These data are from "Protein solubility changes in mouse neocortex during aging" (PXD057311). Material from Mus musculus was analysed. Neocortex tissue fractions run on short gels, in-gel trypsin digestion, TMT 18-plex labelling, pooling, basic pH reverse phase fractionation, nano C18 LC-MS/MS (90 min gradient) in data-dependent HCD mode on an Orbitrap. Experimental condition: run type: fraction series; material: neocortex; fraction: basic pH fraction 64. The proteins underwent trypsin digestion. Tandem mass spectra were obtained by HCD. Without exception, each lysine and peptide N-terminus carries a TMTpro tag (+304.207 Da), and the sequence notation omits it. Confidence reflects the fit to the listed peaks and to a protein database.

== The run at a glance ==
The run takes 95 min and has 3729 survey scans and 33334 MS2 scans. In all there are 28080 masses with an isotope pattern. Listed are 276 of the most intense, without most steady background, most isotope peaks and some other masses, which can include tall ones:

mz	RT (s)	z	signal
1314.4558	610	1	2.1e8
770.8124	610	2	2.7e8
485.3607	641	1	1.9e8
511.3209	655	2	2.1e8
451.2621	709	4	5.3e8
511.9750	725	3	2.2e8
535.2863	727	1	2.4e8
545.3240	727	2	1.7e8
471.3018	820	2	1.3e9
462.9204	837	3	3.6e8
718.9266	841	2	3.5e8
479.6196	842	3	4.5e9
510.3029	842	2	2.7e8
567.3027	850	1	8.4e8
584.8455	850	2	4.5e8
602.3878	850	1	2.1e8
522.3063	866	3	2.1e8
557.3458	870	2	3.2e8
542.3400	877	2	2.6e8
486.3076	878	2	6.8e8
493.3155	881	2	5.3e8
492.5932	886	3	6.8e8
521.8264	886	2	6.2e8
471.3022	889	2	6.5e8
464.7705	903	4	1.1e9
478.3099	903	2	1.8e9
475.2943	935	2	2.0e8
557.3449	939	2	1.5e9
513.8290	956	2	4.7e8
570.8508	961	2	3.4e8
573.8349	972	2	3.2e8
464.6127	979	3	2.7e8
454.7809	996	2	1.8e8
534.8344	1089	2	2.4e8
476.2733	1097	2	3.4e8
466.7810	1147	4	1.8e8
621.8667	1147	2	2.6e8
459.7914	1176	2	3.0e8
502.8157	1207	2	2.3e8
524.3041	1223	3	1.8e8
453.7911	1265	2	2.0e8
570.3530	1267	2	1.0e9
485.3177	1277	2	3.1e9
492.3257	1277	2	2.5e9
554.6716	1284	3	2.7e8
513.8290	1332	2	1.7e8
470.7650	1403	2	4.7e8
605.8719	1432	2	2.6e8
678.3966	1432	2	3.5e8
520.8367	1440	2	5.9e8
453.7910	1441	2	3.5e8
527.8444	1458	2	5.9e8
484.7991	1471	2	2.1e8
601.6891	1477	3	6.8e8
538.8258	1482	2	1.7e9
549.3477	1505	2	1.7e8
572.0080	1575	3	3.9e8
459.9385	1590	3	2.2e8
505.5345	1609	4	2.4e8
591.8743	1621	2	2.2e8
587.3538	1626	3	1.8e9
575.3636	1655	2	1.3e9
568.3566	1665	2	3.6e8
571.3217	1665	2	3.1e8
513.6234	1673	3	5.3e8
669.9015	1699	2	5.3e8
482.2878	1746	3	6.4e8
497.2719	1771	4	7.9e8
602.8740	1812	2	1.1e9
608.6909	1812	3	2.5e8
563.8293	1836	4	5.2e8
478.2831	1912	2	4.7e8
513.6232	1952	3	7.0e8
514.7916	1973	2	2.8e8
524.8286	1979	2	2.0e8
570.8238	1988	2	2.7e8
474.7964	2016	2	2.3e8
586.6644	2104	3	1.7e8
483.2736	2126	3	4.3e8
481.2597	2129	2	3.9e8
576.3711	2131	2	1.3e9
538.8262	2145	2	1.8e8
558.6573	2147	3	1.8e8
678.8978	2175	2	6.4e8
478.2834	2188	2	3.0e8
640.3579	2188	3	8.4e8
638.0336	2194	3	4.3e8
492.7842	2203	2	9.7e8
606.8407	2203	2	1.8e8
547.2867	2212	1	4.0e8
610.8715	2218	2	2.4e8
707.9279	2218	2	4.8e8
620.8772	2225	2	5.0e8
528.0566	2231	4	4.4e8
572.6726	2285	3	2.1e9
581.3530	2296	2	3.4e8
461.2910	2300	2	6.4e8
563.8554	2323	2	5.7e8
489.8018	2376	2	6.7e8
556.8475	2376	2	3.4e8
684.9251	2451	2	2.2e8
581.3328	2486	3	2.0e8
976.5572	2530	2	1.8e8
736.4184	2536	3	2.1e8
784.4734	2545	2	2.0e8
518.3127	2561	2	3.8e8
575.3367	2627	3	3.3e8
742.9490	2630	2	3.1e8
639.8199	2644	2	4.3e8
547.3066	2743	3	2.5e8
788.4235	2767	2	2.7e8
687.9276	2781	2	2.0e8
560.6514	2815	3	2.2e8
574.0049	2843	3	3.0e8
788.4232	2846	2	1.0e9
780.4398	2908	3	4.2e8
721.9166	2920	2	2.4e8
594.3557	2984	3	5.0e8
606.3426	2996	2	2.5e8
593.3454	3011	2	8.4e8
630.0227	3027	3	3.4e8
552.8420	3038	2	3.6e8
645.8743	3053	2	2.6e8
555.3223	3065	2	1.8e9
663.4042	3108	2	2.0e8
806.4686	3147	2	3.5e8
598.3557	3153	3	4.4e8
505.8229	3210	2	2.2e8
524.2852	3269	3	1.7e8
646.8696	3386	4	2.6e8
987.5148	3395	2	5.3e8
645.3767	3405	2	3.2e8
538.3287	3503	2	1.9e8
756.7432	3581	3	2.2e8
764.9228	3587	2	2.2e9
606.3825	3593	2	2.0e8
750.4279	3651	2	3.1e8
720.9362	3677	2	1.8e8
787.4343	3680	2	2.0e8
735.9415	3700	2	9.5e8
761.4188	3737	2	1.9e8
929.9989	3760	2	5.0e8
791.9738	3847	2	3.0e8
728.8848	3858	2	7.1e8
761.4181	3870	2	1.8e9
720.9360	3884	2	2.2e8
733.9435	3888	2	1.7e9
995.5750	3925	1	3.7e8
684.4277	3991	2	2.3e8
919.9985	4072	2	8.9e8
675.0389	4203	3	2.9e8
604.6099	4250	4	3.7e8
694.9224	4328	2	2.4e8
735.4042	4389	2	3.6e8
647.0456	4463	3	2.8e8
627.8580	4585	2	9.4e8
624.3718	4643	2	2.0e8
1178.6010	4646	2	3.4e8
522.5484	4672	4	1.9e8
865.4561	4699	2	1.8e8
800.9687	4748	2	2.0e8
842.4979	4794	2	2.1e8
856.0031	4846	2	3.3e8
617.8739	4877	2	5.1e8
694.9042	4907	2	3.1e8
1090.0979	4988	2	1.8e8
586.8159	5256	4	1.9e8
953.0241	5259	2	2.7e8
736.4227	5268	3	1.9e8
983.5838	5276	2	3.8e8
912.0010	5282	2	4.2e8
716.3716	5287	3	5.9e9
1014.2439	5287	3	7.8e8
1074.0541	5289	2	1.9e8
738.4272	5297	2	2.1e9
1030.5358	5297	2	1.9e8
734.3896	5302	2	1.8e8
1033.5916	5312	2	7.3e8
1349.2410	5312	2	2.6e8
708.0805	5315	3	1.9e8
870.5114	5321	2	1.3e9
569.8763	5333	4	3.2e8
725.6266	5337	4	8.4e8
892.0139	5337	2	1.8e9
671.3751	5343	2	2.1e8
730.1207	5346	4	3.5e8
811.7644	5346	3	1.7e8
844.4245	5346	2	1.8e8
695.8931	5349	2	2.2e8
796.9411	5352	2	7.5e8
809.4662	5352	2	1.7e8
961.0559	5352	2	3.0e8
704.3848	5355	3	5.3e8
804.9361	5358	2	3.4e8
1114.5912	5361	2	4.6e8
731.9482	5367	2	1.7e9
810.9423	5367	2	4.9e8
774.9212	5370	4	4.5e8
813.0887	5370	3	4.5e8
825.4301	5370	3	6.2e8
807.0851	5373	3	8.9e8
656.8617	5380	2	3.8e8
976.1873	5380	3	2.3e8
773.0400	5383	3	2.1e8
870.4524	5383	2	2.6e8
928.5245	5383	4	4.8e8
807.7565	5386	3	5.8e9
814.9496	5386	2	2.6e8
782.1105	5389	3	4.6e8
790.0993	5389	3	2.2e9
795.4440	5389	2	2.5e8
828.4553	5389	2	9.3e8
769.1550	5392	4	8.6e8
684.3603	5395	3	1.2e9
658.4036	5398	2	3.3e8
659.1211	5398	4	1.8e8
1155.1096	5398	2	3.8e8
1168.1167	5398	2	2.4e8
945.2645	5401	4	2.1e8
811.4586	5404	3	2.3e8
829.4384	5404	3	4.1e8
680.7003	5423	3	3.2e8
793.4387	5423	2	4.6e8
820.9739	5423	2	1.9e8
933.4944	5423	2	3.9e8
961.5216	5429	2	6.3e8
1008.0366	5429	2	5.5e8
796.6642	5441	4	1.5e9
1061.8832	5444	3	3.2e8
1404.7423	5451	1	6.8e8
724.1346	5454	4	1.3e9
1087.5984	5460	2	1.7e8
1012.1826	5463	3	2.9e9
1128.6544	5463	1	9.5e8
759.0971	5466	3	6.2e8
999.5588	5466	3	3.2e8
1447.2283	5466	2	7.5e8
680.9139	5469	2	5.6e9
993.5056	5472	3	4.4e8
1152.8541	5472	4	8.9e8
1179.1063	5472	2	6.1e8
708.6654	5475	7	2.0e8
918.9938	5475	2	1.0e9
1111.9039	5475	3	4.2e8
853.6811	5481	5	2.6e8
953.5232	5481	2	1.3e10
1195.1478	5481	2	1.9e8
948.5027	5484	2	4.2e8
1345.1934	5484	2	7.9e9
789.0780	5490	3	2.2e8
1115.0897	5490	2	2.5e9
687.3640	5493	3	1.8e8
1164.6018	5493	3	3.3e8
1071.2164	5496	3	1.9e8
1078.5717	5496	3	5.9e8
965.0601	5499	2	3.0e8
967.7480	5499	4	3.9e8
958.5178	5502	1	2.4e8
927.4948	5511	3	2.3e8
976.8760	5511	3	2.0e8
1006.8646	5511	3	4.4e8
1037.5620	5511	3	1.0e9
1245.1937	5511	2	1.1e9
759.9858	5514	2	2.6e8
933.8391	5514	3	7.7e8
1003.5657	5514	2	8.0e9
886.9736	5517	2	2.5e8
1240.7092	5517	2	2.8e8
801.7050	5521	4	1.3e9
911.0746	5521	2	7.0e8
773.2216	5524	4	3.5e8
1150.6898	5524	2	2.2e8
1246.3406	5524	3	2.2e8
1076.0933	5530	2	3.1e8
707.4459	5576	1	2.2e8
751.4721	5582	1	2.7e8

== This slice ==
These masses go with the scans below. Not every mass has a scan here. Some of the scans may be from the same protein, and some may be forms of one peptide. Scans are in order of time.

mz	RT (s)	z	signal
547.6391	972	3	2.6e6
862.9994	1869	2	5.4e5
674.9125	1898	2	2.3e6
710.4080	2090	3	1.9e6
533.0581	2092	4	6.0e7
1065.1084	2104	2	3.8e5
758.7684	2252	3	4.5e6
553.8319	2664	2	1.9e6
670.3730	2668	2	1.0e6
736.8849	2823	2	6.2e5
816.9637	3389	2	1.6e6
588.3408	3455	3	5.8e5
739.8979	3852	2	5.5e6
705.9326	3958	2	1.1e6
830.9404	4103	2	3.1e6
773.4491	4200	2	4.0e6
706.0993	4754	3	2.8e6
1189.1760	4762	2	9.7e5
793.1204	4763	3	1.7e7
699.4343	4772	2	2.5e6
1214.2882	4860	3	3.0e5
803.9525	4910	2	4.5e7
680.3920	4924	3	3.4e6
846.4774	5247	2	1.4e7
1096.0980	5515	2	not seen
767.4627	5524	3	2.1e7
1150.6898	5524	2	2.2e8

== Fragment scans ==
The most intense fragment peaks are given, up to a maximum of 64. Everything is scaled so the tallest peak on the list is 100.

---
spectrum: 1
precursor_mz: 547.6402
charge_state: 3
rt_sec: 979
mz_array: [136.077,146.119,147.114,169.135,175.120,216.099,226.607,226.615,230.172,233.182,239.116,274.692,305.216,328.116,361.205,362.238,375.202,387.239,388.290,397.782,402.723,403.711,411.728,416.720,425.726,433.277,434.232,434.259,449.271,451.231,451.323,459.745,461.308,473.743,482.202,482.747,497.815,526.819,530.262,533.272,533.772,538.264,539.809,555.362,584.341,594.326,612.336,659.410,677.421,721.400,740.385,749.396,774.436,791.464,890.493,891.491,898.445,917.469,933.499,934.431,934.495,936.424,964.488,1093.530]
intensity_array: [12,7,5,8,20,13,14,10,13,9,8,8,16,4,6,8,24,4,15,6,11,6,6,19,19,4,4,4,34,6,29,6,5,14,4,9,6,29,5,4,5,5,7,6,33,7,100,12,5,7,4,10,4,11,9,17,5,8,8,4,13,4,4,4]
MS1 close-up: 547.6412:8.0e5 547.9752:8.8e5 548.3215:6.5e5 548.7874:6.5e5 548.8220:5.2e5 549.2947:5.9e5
Call: GSYHTNEPK, probability 99%
Source protein: Contactin-associated protein 1 (Cntnap1, O54991)
Interpreted peaks:
612.34,b3+
449.27,b2+
584.34,a3+
451.32,y1+
375.20,b4++
416.72,b5-H2O++
425.73,b5++
305.22,tag ion
473.74,b6-H2O++
216.10,internal TN
136.08,imm. Y
659.41,y3-H2O+
791.46,y4+
749.40,b4+
482.75,b6++
239.12,internal HT
274.69,y2++
362.24,b1+
721.40,a4+
594.33,b3-H2O+
677.42,y3+
538.26,b7-H2O++
774.44,y4-NH3+
1093.53,b7+
482.20,internal HTNE
964.49,b6+

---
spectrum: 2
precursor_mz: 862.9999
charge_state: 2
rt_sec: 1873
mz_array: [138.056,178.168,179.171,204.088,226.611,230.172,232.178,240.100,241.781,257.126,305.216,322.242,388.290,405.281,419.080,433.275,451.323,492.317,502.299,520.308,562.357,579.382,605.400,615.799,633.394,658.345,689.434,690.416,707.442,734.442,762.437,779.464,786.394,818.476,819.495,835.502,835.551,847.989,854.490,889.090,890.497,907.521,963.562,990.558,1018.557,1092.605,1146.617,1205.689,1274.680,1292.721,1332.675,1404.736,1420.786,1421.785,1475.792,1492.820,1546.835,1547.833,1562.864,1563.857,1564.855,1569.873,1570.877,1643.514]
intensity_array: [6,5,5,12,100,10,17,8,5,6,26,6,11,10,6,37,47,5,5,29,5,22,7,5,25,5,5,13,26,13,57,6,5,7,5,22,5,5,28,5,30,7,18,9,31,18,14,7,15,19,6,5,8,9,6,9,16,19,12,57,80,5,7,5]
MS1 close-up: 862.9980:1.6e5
Call: QSLEQQQQK, probability 99%
Source protein: WD repeat-containing protein 46 (Wdr46, Q9Z0H1)
Interpreted peaks:
762.44,b4+
451.32,y1+
433.28,b1+
1018.56,b6+
890.50,b5+
520.31,b2+
854.49,precursor-NH3++
707.44,y3+
305.22,tag ion
633.39,b3+
835.50,y4+
579.38,y2+
1292.72,y8+
963.56,y5+
1092.61,y6+
1274.68,b8+
1146.62,b7+
734.44,a4+
690.42,y3-NH3+
405.28,a1+
990.56,a6+
605.40,a3+
1205.69,y7+
818.48,y4-NH3+
257.13,internal QQ
492.32,a2+
689.43,y3-H2O+
502.30,b2-H2O+
562.36,y2-NH3+

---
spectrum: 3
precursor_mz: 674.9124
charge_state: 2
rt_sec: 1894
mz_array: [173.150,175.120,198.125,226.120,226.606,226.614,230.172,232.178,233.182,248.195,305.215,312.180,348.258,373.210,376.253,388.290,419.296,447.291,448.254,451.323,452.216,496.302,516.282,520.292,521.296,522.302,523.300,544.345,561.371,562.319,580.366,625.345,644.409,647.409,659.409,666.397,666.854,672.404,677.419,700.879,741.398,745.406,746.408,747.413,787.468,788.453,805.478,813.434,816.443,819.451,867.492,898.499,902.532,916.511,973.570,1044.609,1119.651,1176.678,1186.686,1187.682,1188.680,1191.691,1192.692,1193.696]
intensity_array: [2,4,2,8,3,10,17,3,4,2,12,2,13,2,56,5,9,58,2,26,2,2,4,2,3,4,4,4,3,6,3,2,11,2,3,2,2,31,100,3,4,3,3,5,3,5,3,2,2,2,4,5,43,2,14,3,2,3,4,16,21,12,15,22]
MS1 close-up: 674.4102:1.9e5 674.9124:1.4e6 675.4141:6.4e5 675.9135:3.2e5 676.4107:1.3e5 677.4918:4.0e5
Call: AAPQPEK, probability 99%
Source protein: Echinoderm microtubule-associated protein-like 6 (Eml6, Q5SQM0)
Interpreted peaks:
677.42,y3+
447.29,b2+
376.25,b1+
902.53,y5+
672.40,b4+
451.32,y1+
973.57,y6+
348.26,a1+
305.22,tag ion
644.41,a4+
419.30,a2+
226.12,internal PQ
788.45,y4-NH3+
898.50,b6+
544.35,b3+
580.37,y2+
805.48,y4+
787.47,y4-H2O+
659.41,y3-H2O+
452.22,internal PQPE
198.13,internal PQ-CO
666.40,precursor-NH3++

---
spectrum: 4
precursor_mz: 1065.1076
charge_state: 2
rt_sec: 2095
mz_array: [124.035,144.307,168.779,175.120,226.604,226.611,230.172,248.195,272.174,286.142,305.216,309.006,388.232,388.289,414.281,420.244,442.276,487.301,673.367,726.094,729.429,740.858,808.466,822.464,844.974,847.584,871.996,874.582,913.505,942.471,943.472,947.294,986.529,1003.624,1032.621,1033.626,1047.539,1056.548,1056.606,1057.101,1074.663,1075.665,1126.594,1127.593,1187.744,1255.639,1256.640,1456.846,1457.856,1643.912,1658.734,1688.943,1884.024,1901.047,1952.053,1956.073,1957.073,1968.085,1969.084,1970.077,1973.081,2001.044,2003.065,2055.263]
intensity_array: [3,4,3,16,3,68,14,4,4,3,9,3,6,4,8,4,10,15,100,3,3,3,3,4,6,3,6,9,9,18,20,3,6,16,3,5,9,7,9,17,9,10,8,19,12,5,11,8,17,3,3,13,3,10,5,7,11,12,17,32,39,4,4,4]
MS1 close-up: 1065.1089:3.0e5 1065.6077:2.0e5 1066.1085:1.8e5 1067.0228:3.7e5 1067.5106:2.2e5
Call: HKEAIGPDGEVVNR, probability 99%
Source protein: Caskin-1 (Caskin1, Q6P9K8)
Interpreted peaks:
673.37,y6+
943.47,y9+ isotope
942.47,y9+
175.12,y1+
1003.62,b3+
487.30,y4+
1187.74,b5+
442.28,b1+
1075.67,b4+ isotope
1074.66,b4+
305.22,tag ion
874.58,b2+
414.28,a1+
1126.59,y11+
1456.85,b8+
388.23,y3+
1255.64,y12+
286.14,internal GEV

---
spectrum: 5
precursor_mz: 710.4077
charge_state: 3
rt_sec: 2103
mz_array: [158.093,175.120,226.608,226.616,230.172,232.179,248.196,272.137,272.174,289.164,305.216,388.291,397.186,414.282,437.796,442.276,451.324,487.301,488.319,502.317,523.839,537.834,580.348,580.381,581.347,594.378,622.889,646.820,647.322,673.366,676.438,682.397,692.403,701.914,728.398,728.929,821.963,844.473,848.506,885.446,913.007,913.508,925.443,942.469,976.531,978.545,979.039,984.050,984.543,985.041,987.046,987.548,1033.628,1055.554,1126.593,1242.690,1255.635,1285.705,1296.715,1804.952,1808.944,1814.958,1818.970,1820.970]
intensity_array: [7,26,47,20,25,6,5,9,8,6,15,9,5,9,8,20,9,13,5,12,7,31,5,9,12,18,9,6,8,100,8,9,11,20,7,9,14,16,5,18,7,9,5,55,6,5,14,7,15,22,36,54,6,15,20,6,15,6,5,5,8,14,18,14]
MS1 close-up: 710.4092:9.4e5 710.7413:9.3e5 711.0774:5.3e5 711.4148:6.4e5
Same neutral mass as scan 4, at another charge and at about the same time. The peaks in common include that scan's b1+, y1+, y4+, y6+, y9+, y11+ and y12+.
Call: HKEAIGPDGEVVNR, probability 99%
Source protein: Caskin-1 (Caskin1, Q6P9K8)
Interpreted peaks:
673.37,y6+
942.47,y9+
537.83,b4++
175.12,y1+
1126.59,y11+
442.28,b1+
885.45,y8+
594.38,b5++
844.47,y13++
305.22,tag ion
1255.64,y12+
1055.55,y10+
821.96,b10++
487.30,y4+
502.32,b3++
728.93,b8++
414.28,a1+
622.89,b6++
272.14,y2-NH3+
437.80,b2++
158.09,y1-NH3+
289.16,y2+
925.44,y9-NH3+

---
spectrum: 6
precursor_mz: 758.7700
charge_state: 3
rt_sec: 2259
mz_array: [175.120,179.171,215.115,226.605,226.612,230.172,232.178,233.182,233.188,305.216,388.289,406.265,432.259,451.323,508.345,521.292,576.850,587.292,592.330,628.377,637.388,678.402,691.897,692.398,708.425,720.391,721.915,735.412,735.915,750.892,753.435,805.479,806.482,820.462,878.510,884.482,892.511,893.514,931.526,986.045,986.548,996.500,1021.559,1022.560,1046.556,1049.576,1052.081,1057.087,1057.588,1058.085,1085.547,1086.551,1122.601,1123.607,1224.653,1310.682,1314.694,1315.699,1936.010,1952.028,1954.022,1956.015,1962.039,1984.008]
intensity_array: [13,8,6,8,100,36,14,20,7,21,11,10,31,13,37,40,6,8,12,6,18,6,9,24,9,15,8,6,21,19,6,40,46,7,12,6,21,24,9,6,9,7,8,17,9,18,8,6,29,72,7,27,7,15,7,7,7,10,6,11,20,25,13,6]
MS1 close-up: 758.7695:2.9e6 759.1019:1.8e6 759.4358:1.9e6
Call: TDAQKTESPAEGK, probability 99%
Source protein: Matrin-3 (Matr3, Q8K310)
Interpreted peaks:
805.48,y5+
521.29,b2+
508.35,y2+
893.51,y6+ isotope
692.40,a4+
892.51,y6+
305.22,tag ion
637.39,y3+
720.39,b4+
451.32,y1+
592.33,b3+
406.27,b1+
691.90,b7++
708.43,y4+
1021.56,y7+
1122.60,y8+
735.41,b8++
576.85,b5++

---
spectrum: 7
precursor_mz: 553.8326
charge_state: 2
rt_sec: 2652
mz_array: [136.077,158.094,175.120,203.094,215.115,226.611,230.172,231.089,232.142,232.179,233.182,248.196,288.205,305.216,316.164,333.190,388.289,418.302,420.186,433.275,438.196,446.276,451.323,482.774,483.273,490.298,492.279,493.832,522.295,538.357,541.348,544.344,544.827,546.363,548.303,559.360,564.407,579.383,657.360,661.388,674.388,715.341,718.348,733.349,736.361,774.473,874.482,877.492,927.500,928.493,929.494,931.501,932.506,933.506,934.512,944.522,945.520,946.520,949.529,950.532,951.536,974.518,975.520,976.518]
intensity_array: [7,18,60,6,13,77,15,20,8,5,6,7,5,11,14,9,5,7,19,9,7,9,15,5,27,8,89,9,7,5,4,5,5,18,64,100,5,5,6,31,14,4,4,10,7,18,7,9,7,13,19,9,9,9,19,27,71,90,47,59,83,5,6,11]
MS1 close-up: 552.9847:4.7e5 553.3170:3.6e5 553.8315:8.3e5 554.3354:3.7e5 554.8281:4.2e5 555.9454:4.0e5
Call: QDILTGR, probability 99%
Source protein: Tyrosine-protein phosphatase non-receptor type 4 (Ptpn4, Q9WU22)
Interpreted peaks:
559.36,y5+
548.30,b2+
175.12,y1+
661.39,b3+
158.09,y1-NH3+
774.47,b4+
316.16,y3-NH3+
674.39,y6+
215.12,y2-NH3+
305.22,tag ion
333.19,y3+
433.28,b1+
446.28,y4+
232.14,y2+
657.36,y6-NH3+
544.83,precursor-H2O++
541.35,y5-H2O+

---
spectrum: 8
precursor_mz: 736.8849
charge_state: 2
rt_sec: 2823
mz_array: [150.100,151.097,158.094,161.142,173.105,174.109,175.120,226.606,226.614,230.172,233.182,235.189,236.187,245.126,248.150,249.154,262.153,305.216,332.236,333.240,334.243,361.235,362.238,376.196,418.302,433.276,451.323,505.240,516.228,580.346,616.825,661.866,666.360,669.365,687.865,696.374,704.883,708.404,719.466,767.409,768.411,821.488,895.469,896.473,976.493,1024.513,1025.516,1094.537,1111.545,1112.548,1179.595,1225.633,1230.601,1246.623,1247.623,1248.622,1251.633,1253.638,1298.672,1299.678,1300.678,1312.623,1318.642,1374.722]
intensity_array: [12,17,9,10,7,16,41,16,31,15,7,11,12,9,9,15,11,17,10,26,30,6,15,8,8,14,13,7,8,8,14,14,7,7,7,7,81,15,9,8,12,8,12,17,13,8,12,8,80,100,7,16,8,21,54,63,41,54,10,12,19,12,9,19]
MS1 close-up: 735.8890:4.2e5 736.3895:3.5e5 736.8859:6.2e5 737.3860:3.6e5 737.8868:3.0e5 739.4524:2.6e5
Call: QFQLM[+15.9949]ENSR, probability 90%
Source protein: PALM2-AKAP2 fusion protein (Pakap, O54931)
Interpreted peaks:
704.88,precursor-CH4SO++
175.12,y1+
305.22,tag ion
708.40,b3+
433.28,b1+
976.49,y8-CH4SO+
262.15,y2+
158.09,y1-NH3+
245.13,y2-NH3+
580.35,b2+
376.20,y3+
821.49,b4+
505.24,y4+

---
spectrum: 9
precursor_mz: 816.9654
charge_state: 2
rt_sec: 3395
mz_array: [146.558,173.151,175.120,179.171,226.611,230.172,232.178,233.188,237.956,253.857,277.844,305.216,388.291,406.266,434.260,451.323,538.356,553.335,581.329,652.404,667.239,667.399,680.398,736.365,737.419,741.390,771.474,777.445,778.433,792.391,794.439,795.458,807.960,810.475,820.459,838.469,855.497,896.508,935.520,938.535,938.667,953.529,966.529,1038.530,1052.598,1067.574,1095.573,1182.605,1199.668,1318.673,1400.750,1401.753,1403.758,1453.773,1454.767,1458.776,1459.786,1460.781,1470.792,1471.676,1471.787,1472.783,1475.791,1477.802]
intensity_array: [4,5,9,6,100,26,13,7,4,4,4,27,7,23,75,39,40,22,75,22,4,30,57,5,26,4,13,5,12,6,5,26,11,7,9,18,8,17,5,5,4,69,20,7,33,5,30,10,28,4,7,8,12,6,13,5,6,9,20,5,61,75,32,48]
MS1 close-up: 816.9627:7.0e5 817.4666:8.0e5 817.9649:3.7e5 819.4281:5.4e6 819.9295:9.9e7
Call: EFVGTQESK, probability 99%
Source protein: Echinoderm microtubule-associated protein-like 6 (Eml6, Q5SQM0)
Interpreted peaks:
434.26,b1+
581.33,b2+
953.53,y6+
680.40,b3+
538.36,y2+
451.32,y1+
1052.60,y7+
1095.57,b7+
667.40,y3+
1199.67,y8+
305.22,tag ion
795.46,y4+
737.42,b4+
406.27,a1+
553.34,a2+
652.40,a3+
966.53,b6+
838.47,b5+
896.51,y5+
778.43,y4-NH3+
807.96,precursor-H2O++
1182.61,b8+
820.46,b5-H2O+
810.48,a5+
1067.57,a7+
935.52,y6-H2O+
777.45,y4-H2O+
938.54,a6+

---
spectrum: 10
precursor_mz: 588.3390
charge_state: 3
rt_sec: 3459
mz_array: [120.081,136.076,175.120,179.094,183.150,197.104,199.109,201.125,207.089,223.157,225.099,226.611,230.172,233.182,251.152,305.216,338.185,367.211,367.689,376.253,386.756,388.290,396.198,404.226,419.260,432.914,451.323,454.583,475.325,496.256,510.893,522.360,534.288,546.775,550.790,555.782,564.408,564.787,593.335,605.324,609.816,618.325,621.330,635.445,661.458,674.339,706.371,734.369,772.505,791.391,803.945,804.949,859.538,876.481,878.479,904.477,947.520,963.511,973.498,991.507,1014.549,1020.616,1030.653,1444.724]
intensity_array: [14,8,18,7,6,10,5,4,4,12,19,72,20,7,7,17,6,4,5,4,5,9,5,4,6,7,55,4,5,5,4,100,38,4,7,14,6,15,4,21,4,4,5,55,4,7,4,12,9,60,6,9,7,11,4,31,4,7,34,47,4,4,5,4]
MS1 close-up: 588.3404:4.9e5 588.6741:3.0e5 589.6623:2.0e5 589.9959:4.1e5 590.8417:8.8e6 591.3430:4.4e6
Call: NDAEGLSHLAK, probability 99%
Source protein: Malignant fibrous histiocytoma-amplified sequence 1 homolog (Mfhas1, Q3V1N1)
Interpreted peaks:
522.36,y2+
791.39,b5+
451.32,y1+
635.45,y3+
991.51,b7+
534.29,b2+
973.50,b7-H2O+
904.48,b6+
605.32,b3+
225.10,internal SH
305.22,tag ion
564.79,b8++
555.78,b8-H2O++
223.16,internal HL-CO
734.37,b4+
876.48,a6+
197.10,internal SH-CO
772.51,y4+
963.51,a7+
859.54,y5+
251.15,internal HL
419.26,b1+
338.19,internal LSH
386.76,y4++
621.33,b9++
207.09,internal SH-H2O
706.37,a4+
201.13,internal LS

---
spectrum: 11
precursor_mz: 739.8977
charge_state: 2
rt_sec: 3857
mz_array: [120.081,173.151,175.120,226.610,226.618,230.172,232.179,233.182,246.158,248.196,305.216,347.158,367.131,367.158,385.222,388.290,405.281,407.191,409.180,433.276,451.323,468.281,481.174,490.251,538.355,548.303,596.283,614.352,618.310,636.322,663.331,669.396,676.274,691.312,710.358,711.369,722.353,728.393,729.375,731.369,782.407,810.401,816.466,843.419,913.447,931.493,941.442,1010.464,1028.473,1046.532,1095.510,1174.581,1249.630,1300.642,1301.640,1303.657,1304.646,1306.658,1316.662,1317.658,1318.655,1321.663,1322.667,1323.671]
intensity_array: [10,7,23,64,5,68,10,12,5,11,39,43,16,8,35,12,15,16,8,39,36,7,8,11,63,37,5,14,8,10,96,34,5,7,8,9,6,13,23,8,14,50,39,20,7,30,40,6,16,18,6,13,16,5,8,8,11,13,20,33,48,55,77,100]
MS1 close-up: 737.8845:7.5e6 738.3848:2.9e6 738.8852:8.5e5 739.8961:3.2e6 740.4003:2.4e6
Call: QDDFMSK, probability 99%
Source protein: Testis-expressed protein 2 (Tex2, Q6ZPJ0)
Interpreted peaks:
663.33,b3+
538.36,y2+
810.40,b4+
941.44,b5+
305.22,tag ion
433.28,b1+
816.47,y4+
548.30,b2+
451.32,y1+
669.40,y3+
931.49,y5+
1028.47,b6+
405.28,a1+
782.41,a4+
120.08,imm. F
481.17,internal DFMS
913.45,a5+
1010.46,b6-H2O+

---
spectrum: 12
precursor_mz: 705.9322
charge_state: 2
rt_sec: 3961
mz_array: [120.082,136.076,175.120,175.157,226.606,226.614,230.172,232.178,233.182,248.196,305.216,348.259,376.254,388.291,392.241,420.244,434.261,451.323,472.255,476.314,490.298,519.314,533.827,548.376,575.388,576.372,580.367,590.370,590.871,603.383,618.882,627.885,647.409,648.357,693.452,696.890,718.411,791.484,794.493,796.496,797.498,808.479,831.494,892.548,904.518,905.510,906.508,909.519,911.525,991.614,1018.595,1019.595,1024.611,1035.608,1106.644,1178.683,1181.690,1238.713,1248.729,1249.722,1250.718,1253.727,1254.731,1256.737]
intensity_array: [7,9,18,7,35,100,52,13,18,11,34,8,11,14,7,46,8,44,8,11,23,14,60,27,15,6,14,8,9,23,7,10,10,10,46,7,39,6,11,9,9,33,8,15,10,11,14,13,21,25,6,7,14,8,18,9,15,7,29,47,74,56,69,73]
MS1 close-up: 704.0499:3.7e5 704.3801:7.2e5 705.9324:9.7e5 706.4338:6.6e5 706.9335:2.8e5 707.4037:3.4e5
Call: AQVDLEK, probability 95%
Source protein: E3 ubiquitin-protein ligase TRIM31 (Trim31, Q8R0K2)
Interpreted peaks:
693.45,y3+
451.32,y1+
718.41,b4+
305.22,tag ion
808.48,y4+
603.38,b3+
575.39,a3+
580.37,y2+
376.25,b1+
476.31,a2+
1035.61,y6+
348.26,a1+
831.49,b5+

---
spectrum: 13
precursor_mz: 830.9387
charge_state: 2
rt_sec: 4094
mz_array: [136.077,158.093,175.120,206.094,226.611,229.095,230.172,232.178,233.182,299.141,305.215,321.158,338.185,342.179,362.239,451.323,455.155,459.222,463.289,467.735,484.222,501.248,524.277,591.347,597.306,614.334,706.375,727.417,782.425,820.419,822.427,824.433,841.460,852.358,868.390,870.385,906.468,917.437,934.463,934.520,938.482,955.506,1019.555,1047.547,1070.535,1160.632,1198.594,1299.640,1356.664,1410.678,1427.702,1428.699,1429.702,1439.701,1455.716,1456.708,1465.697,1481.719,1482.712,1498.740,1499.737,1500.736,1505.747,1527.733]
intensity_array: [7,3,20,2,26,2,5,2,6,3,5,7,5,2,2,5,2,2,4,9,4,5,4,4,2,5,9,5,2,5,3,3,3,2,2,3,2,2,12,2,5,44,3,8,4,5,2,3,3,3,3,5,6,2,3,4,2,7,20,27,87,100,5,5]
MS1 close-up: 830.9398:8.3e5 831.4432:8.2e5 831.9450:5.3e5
Call: GTQDNNLLYYR, probability 99%
Source protein: Laminin subunit alpha-5 (Lama5, Q61001)
Interpreted peaks:
955.51,y7+
175.12,y1+
934.46,b6+
706.38,b4+
1047.55,b7+
321.16,y2-NH3+
136.08,imm. Y
501.25,y3+
338.19,y2+
727.42,y5+
614.33,y4+
938.48,y7-NH3+
1160.63,b8+
820.42,b5+
305.22,tag ion
591.35,b3+
1070.54,y8+
484.22,y3-NH3+
463.29,b2+
158.09,y1-NH3+
841.46,y6+
822.43,precursor-NH3++
824.43,y6-NH3+
1019.56,a7+
1299.64,y10+
362.24,b1+
1198.59,y9+
342.18,internal NNL
917.44,b6-NH3+
906.47,a6+
597.31,y4-NH3+

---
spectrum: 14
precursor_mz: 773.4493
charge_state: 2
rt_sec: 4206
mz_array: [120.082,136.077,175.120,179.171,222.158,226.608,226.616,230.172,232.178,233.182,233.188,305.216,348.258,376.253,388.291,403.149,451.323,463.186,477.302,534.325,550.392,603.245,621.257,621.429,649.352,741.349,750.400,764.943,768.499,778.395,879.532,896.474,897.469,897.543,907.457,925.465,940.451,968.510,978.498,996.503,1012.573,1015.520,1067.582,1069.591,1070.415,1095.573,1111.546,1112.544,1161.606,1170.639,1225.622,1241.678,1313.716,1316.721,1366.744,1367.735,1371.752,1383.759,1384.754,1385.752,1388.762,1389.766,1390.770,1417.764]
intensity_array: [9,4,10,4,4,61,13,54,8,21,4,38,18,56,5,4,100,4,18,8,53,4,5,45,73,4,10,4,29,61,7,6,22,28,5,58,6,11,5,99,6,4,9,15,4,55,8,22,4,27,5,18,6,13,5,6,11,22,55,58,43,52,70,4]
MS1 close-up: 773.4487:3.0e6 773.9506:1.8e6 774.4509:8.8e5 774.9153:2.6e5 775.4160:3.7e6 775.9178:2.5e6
Call: ATGDEFAVK, probability 99%
Source protein: Phosphorylase b kinase gamma catalytic chain, liver/testis isoform (Phkg2, Q9DB30)
Interpreted peaks:
451.32,y1+
996.50,b7+
649.35,b4+
778.40,b5+
925.47,b6+
376.25,b1+
1095.57,b8+
550.39,y2+
621.43,y3+
305.22,tag ion
768.50,y4+
897.54,y5+
1170.64,y8+
897.47,a6+
477.30,b2+
348.26,a1+
1069.59,y7+
968.51,a7+
750.40,a5+
1067.58,a8+
120.08,imm. F
534.33,b3+
879.53,y5-H2O+
1012.57,y6+
978.50,b7-H2O+
907.46,b6-H2O+
403.15,internal TGDE
463.19,internal DEFA

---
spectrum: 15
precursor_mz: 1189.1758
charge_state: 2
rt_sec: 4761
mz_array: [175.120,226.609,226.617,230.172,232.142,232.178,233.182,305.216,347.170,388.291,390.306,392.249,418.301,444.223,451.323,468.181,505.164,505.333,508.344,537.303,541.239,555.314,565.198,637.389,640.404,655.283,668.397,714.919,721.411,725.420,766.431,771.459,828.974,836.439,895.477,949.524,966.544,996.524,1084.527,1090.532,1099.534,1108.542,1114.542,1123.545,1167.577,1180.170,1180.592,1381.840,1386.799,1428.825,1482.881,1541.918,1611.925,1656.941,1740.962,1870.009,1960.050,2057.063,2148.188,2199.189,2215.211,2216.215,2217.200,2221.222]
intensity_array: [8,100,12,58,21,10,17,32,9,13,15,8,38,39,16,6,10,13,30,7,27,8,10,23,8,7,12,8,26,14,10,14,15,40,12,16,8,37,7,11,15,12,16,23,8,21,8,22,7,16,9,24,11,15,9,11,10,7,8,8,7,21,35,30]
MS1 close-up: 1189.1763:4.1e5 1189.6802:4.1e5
Call: LSTDDLKTEEEGK, probability 99%
Source protein: Sodium channel regulatory subunit beta-2 (Scn2b, Q56A07)
Interpreted peaks:
836.44,b5+
418.30,b1+
996.52,y6+
305.22,tag ion
508.34,y2+
721.41,b4+
1541.92,y8+
637.39,y3+
1381.84,b7+
1180.17,precursor-H2O++
949.52,b6+
451.32,y1+
1428.83,y7+
390.31,a1+
1656.94,y9+
828.97,y9++
771.46,y8++
505.33,b2+
895.48,y5+
1611.93,b9+
1870.01,b11+
766.43,y4+
1960.05,y12+
1740.96,b10+
1482.88,b8+
714.92,y7++

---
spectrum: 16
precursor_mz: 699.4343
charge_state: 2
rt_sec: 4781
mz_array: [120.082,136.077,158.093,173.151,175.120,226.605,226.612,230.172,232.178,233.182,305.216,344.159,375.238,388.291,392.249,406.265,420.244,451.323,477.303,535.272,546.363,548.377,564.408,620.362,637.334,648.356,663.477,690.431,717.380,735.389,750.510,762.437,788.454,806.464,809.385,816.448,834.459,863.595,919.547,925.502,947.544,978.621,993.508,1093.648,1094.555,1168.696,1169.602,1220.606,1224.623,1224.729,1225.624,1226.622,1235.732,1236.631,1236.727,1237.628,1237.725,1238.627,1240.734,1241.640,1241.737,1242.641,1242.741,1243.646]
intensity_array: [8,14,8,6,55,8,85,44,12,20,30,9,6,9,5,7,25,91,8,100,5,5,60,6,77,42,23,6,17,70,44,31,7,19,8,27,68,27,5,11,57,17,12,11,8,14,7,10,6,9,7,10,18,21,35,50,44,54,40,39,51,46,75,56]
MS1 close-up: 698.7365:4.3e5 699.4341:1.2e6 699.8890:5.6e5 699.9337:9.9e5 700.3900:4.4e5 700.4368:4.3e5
Call: DDISVIK, probability 99%
Source protein: Translation initiation factor IF-2, mitochondrial (Mtif2, Q91YJ5)
Interpreted peaks:
535.27,b2+
451.32,y1+
735.39,b4+
834.46,b5+
564.41,y2+
947.54,b6+
750.51,y4+
648.36,b3+
305.22,tag ion
863.60,y5+
816.45,b5-H2O+
420.24,b1+
663.48,y3+
806.46,a5+
717.38,b4-H2O+
978.62,y6+
620.36,a3+
690.43,precursor-H2O++
392.25,a1+
919.55,a6+

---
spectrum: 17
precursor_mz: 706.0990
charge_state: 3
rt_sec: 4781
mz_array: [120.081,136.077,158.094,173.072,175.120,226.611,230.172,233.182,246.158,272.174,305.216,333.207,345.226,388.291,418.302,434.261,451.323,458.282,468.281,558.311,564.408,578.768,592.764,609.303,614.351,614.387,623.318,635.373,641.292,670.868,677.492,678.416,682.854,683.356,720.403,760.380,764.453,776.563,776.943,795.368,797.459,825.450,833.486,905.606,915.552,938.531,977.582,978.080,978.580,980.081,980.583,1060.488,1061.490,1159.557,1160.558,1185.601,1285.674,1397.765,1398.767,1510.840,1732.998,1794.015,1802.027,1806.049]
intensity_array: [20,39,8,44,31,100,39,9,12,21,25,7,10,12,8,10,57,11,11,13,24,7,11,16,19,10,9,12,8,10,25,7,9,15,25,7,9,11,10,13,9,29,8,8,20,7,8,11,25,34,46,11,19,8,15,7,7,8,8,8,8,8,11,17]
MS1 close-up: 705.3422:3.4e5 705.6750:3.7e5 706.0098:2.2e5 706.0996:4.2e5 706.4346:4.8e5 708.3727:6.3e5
Call: ESEEKEVLLK, probability 99%
Source protein: Serine/threonine-protein phosphatase 4 regulatory subunit 3A (Ppp4r3a, Q6P2K6)
Interpreted peaks:
451.32,y1+
720.40,b7++
305.22,tag ion
677.49,y3+
564.41,y2+
776.56,y4+
776.94,b8++
670.87,b6++
434.26,b1+
833.49,b9++
905.61,y5+

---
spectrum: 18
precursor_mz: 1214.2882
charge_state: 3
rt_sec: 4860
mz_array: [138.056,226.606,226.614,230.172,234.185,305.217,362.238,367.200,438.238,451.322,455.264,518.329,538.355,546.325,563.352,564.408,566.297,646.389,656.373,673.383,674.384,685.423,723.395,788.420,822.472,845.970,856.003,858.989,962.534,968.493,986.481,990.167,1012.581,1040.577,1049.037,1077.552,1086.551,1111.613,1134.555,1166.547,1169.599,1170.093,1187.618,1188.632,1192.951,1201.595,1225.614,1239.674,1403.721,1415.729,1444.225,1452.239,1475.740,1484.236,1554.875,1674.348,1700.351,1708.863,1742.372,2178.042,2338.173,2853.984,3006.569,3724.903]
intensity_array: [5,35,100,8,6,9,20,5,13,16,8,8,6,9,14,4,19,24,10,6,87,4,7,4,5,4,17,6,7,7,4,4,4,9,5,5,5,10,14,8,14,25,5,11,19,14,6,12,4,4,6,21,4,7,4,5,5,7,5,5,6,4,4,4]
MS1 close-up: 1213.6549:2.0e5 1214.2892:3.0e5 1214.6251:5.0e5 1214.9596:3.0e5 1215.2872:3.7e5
Call: GPSQPPTAAQPSGPVNM[+15.9949]EETRPEGGYFSK, probability 90%
Source protein: PALM2-AKAP2 fusion protein (Pakap, O54931)
Interpreted peaks:
674.38,b4+
1170.09,y19-CH4SO++ isotope
646.39,a4+
1452.24,y25-CH4SO++
362.24,b1+
566.30,internal PPTAAQ
1192.95,precursor-CH4SO+++
451.32,y1+
1169.60,y19-CH4SO++
1201.60,y19++
438.24,internal PPTAA
1239.67,b10+
1188.63,y8+
1111.61,b9+
656.37,b4-H2O+
546.33,b3+
1040.58,b8+
305.22,tag ion
518.33,a3+
723.40,y10++
962.53,y6+
1484.24,y25++
2338.17,y19-CH4SO+
538.36,y2+
367.20,internal PPTA
2178.04,b19-H2O+
685.42,y3+
1012.58,a8+

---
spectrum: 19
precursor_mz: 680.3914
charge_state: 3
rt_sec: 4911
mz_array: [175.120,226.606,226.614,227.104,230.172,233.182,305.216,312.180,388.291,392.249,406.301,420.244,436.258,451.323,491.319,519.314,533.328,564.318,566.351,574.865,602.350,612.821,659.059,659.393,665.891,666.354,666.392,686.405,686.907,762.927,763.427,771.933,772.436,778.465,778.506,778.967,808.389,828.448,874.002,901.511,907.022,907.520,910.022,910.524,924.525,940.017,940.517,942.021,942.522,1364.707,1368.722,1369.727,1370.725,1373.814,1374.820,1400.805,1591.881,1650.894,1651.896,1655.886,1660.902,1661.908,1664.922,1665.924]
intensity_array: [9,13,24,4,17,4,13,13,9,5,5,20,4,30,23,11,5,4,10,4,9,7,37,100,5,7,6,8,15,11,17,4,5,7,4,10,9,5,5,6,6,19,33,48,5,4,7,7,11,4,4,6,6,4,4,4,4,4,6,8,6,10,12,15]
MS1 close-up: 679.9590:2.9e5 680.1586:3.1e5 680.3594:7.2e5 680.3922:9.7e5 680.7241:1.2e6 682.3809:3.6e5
Call: DVM[+15.9949]PEVNRVLDK, probability 99%
Source protein: Glucose-6-phosphate isomerase (Gpi, P06745)
Interpreted peaks:
659.06,precursor-CH4SO+++
451.32,y1+
491.32,a2+
420.24,b1+
305.22,tag ion
519.31,b2+
566.35,y2+
602.35,b3-CH4SO+
666.35,b3+
828.45,b5-CH4SO+
392.25,a1+
778.51,y4+
1374.82,y9+ isotope
1373.81,y9+

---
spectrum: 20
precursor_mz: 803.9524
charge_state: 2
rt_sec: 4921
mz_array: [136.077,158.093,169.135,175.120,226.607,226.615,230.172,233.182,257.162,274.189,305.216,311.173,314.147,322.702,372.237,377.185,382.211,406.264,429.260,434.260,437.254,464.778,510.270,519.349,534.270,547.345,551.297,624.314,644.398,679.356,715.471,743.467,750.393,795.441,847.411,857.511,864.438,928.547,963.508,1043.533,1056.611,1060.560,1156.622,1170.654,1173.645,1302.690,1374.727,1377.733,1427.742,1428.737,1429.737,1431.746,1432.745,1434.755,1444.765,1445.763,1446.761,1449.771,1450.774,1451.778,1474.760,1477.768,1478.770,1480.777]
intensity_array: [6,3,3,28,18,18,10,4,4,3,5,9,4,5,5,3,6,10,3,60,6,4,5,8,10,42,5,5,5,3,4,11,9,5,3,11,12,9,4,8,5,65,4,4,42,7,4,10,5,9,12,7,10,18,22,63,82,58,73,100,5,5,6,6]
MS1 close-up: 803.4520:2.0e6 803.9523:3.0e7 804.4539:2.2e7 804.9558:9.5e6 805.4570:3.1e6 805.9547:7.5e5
Call: ELPVNAQNYVR, probability 99%
Source protein: Adenylosuccinate synthetase isozyme 2 (Adss2, P46664)
Interpreted peaks:
1060.56,y9+
434.26,b1+
1173.65,y10+
547.35,b2+
175.12,y1+
864.44,y7+
743.47,b4+
857.51,b5+
534.27,y4-NH3+
406.26,a1+
750.39,y6+
928.55,b6+
311.17,internal PVN
1043.53,y9-NH3+
519.35,a2+
382.21,internal PVNA
437.25,y3+
136.08,imm. Y
795.44,precursor-NH3++
510.27,internal PVNAQ
624.31,internal PVNAQN
551.30,y4+
644.40,b3+
305.22,tag ion
1056.61,b7+
963.51,y8+
715.47,a4+
257.16,y2-NH3+
314.15,internal NAQ
1156.62,y10-NH3+
1170.65,b8+
847.41,y7-NH3+
679.36,y5+
158.09,y1-NH3+
274.19,y2+
377.19,internal NYV

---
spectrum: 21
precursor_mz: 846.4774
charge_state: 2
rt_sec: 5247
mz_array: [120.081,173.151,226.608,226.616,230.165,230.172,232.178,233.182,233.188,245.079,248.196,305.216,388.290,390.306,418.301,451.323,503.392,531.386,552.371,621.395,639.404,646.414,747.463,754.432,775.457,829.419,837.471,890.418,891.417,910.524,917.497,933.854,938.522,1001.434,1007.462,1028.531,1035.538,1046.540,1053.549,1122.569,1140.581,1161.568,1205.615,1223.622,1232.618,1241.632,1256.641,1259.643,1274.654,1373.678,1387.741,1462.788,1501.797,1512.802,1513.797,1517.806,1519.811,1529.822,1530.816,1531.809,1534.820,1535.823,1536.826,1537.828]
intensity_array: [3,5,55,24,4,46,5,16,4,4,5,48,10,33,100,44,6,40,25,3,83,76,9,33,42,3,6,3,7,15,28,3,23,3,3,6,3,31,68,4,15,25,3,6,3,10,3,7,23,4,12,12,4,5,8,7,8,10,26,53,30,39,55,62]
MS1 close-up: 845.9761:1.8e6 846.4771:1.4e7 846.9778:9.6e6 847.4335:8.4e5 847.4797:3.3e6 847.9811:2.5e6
Call: LIDEYDSTK, probability 99%
Source protein: Secretogranin-3 (Scg3, P47867)
Interpreted peaks:
418.30,b1+
639.40,y3+
646.41,b3+
1053.55,b6+
305.22,tag ion
451.32,y1+
775.46,b4+
531.39,b2+
390.31,a1+
754.43,y4+
1046.54,y6+
917.50,y5+
1161.57,y7+
552.37,y2+
938.52,b5+
1274.65,y8+
1140.58,b7+
910.52,a5+
1241.63,b8+
747.46,a4+
1223.62,b8-H2O+
1028.53,y6-H2O+
837.47,precursor-H2O++
503.39,a2+
1122.57,b7-H2O+
245.08,internal DE
1256.64,y8-H2O+
1035.54,b6-H2O+
621.40,y3-H2O+

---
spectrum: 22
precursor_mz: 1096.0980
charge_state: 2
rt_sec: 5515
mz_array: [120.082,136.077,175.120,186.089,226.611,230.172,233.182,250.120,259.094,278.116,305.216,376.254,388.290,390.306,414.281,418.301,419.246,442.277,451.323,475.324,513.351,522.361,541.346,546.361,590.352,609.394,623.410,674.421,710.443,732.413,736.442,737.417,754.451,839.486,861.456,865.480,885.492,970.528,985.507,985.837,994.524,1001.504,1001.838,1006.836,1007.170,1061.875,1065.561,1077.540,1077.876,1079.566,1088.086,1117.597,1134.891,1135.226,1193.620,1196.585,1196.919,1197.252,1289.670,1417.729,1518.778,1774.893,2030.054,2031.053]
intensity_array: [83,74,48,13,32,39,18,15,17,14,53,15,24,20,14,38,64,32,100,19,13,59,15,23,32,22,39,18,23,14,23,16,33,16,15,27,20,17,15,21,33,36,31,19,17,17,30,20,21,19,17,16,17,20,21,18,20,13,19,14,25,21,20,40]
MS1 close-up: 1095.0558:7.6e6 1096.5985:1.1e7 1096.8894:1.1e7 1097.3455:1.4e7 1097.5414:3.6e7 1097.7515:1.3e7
Call: LQQTQAQVEEVVDIMR, probability 90%
Source protein: Vesicle-associated membrane protein 1 (Vamp1, Q62442)
Interpreted peaks:
419.25,y3+
305.22,tag ion
175.12,y1+
418.30,b1+
546.36,b2+
390.31,a1+
674.42,b3+
861.46,y7+
732.41,y6+

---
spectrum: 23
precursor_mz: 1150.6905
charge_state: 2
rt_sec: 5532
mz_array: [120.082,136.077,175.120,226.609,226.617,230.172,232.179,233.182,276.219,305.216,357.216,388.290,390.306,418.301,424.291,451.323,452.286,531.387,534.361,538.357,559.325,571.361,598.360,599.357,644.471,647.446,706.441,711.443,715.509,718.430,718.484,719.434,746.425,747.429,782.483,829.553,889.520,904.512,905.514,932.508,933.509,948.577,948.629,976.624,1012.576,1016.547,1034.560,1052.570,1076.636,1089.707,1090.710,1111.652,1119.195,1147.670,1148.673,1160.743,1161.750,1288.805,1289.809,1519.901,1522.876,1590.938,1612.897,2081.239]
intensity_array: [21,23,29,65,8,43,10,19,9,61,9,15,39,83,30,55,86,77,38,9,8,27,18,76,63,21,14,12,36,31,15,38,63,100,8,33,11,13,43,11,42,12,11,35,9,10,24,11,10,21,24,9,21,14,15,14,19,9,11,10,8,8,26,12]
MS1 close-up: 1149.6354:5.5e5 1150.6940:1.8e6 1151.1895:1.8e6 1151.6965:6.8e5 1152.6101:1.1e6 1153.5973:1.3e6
Call: ILLANFLAQTEALM[+15.9949]K, probability 99%
Source protein: Glucose-6-phosphate isomerase (Gpi, P06745)
Interpreted peaks:
418.30,b1+
531.39,b2+
644.47,b3+
305.22,tag ion
451.32,y1+
390.31,a1+
534.36,y2-CH4SO+
715.51,b4+
976.62,b6+
829.55,b5+
1090.71,b7+ isotope
1089.71,b7+
647.45,y3-CH4SO+
120.08,imm. F
1161.75,b8+ isotope
598.36,y2+
718.48,y4-CH4SO+
1148.67,y8-CH4SO+ isotope
1160.74,b8+
1147.67,y8-CH4SO+
948.58,y6-CH4SO+
711.44,y3+
948.63,a6+
1289.81,b9+ isotope
1076.64,y7-CH4SO+
1288.81,b9+
1012.58,y6+
782.48,y4+

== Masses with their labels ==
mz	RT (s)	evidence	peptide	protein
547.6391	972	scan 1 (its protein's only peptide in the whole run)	GSYHTNEPK	Cntnap1 (rests on one peptide)
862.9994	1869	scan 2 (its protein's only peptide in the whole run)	QSLEQQQQK	Wdr46 (rests on one peptide)
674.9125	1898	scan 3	AAPQPEK	Eml6
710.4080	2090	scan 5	HKEAIGPDGEVVNR	Caskin1
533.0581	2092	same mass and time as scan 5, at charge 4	HKEAIGPDGEVVNR	Caskin1
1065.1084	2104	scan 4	HKEAIGPDGEVVNR	Caskin1
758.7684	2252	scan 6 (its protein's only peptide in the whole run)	TDAQKTESPAEGK	Matr3 (rests on one peptide)
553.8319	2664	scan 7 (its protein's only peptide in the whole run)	QDILTGR	Ptpn4 (rests on one peptide)
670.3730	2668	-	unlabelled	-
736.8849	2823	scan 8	QFQLM[+15.9949]ENSR	Pakap
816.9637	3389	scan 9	EFVGTQESK	Eml6
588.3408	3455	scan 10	NDAEGLSHLAK	Mfhas1
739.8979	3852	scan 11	QDDFMSK	Tex2
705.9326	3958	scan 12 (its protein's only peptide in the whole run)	AQVDLEK	Trim31 (rests on one peptide)
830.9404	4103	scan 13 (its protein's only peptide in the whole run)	GTQDNNLLYYR	Lama5 (rests on one peptide)
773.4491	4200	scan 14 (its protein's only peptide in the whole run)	ATGDEFAVK	Phkg2 (rests on one peptide)
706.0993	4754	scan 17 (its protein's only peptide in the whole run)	ESEEKEVLLK	Ppp4r3a (rests on one peptide)
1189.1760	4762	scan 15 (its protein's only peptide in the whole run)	LSTDDLKTEEEGK	Scn2b (rests on one peptide)
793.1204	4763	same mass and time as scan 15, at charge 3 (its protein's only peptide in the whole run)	LSTDDLKTEEEGK	Scn2b (rests on one peptide)
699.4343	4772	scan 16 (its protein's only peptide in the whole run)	DDISVIK	Mtif2 (rests on one peptide)
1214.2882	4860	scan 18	GPSQPPTAAQPSGPVNM[+15.9949]EETRPEGGYFSK	Pakap
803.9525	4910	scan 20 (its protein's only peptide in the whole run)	ELPVNAQNYVR	Adss2 (rests on one peptide)
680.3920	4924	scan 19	DVM[+15.9949]PEVNRVLDK	Gpi
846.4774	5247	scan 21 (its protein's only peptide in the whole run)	LIDEYDSTK	Scg3 (rests on one peptide)
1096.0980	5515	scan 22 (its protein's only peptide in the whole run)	LQQTQAQVEEVVDIMR	Vamp1 (rests on one peptide)
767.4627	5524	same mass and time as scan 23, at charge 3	ILLANFLAQTEALM[+15.9949]K	Gpi
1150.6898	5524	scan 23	ILLANFLAQTEALM[+15.9949]K	Gpi

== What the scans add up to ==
- Scans 3 and 9: 2 peptides of Echinoderm microtubule-associated protein-like 6 (Eml6, Q5SQM0). These scans cover residues 1269-1277 and 1341-1347 of its 1958 residues.
- Scans 8 and 18: 2 peptides of PALM2-AKAP2 fusion protein (Pakap, O54931). These scans cover residues 546-554 and 871-899 of its 1089 residues.
- Scans 19 and 23: 2 peptides of Glucose-6-phosphate isomerase (Gpi, P06745). These scans cover residues 117-128 and 424-438 of its 558 residues.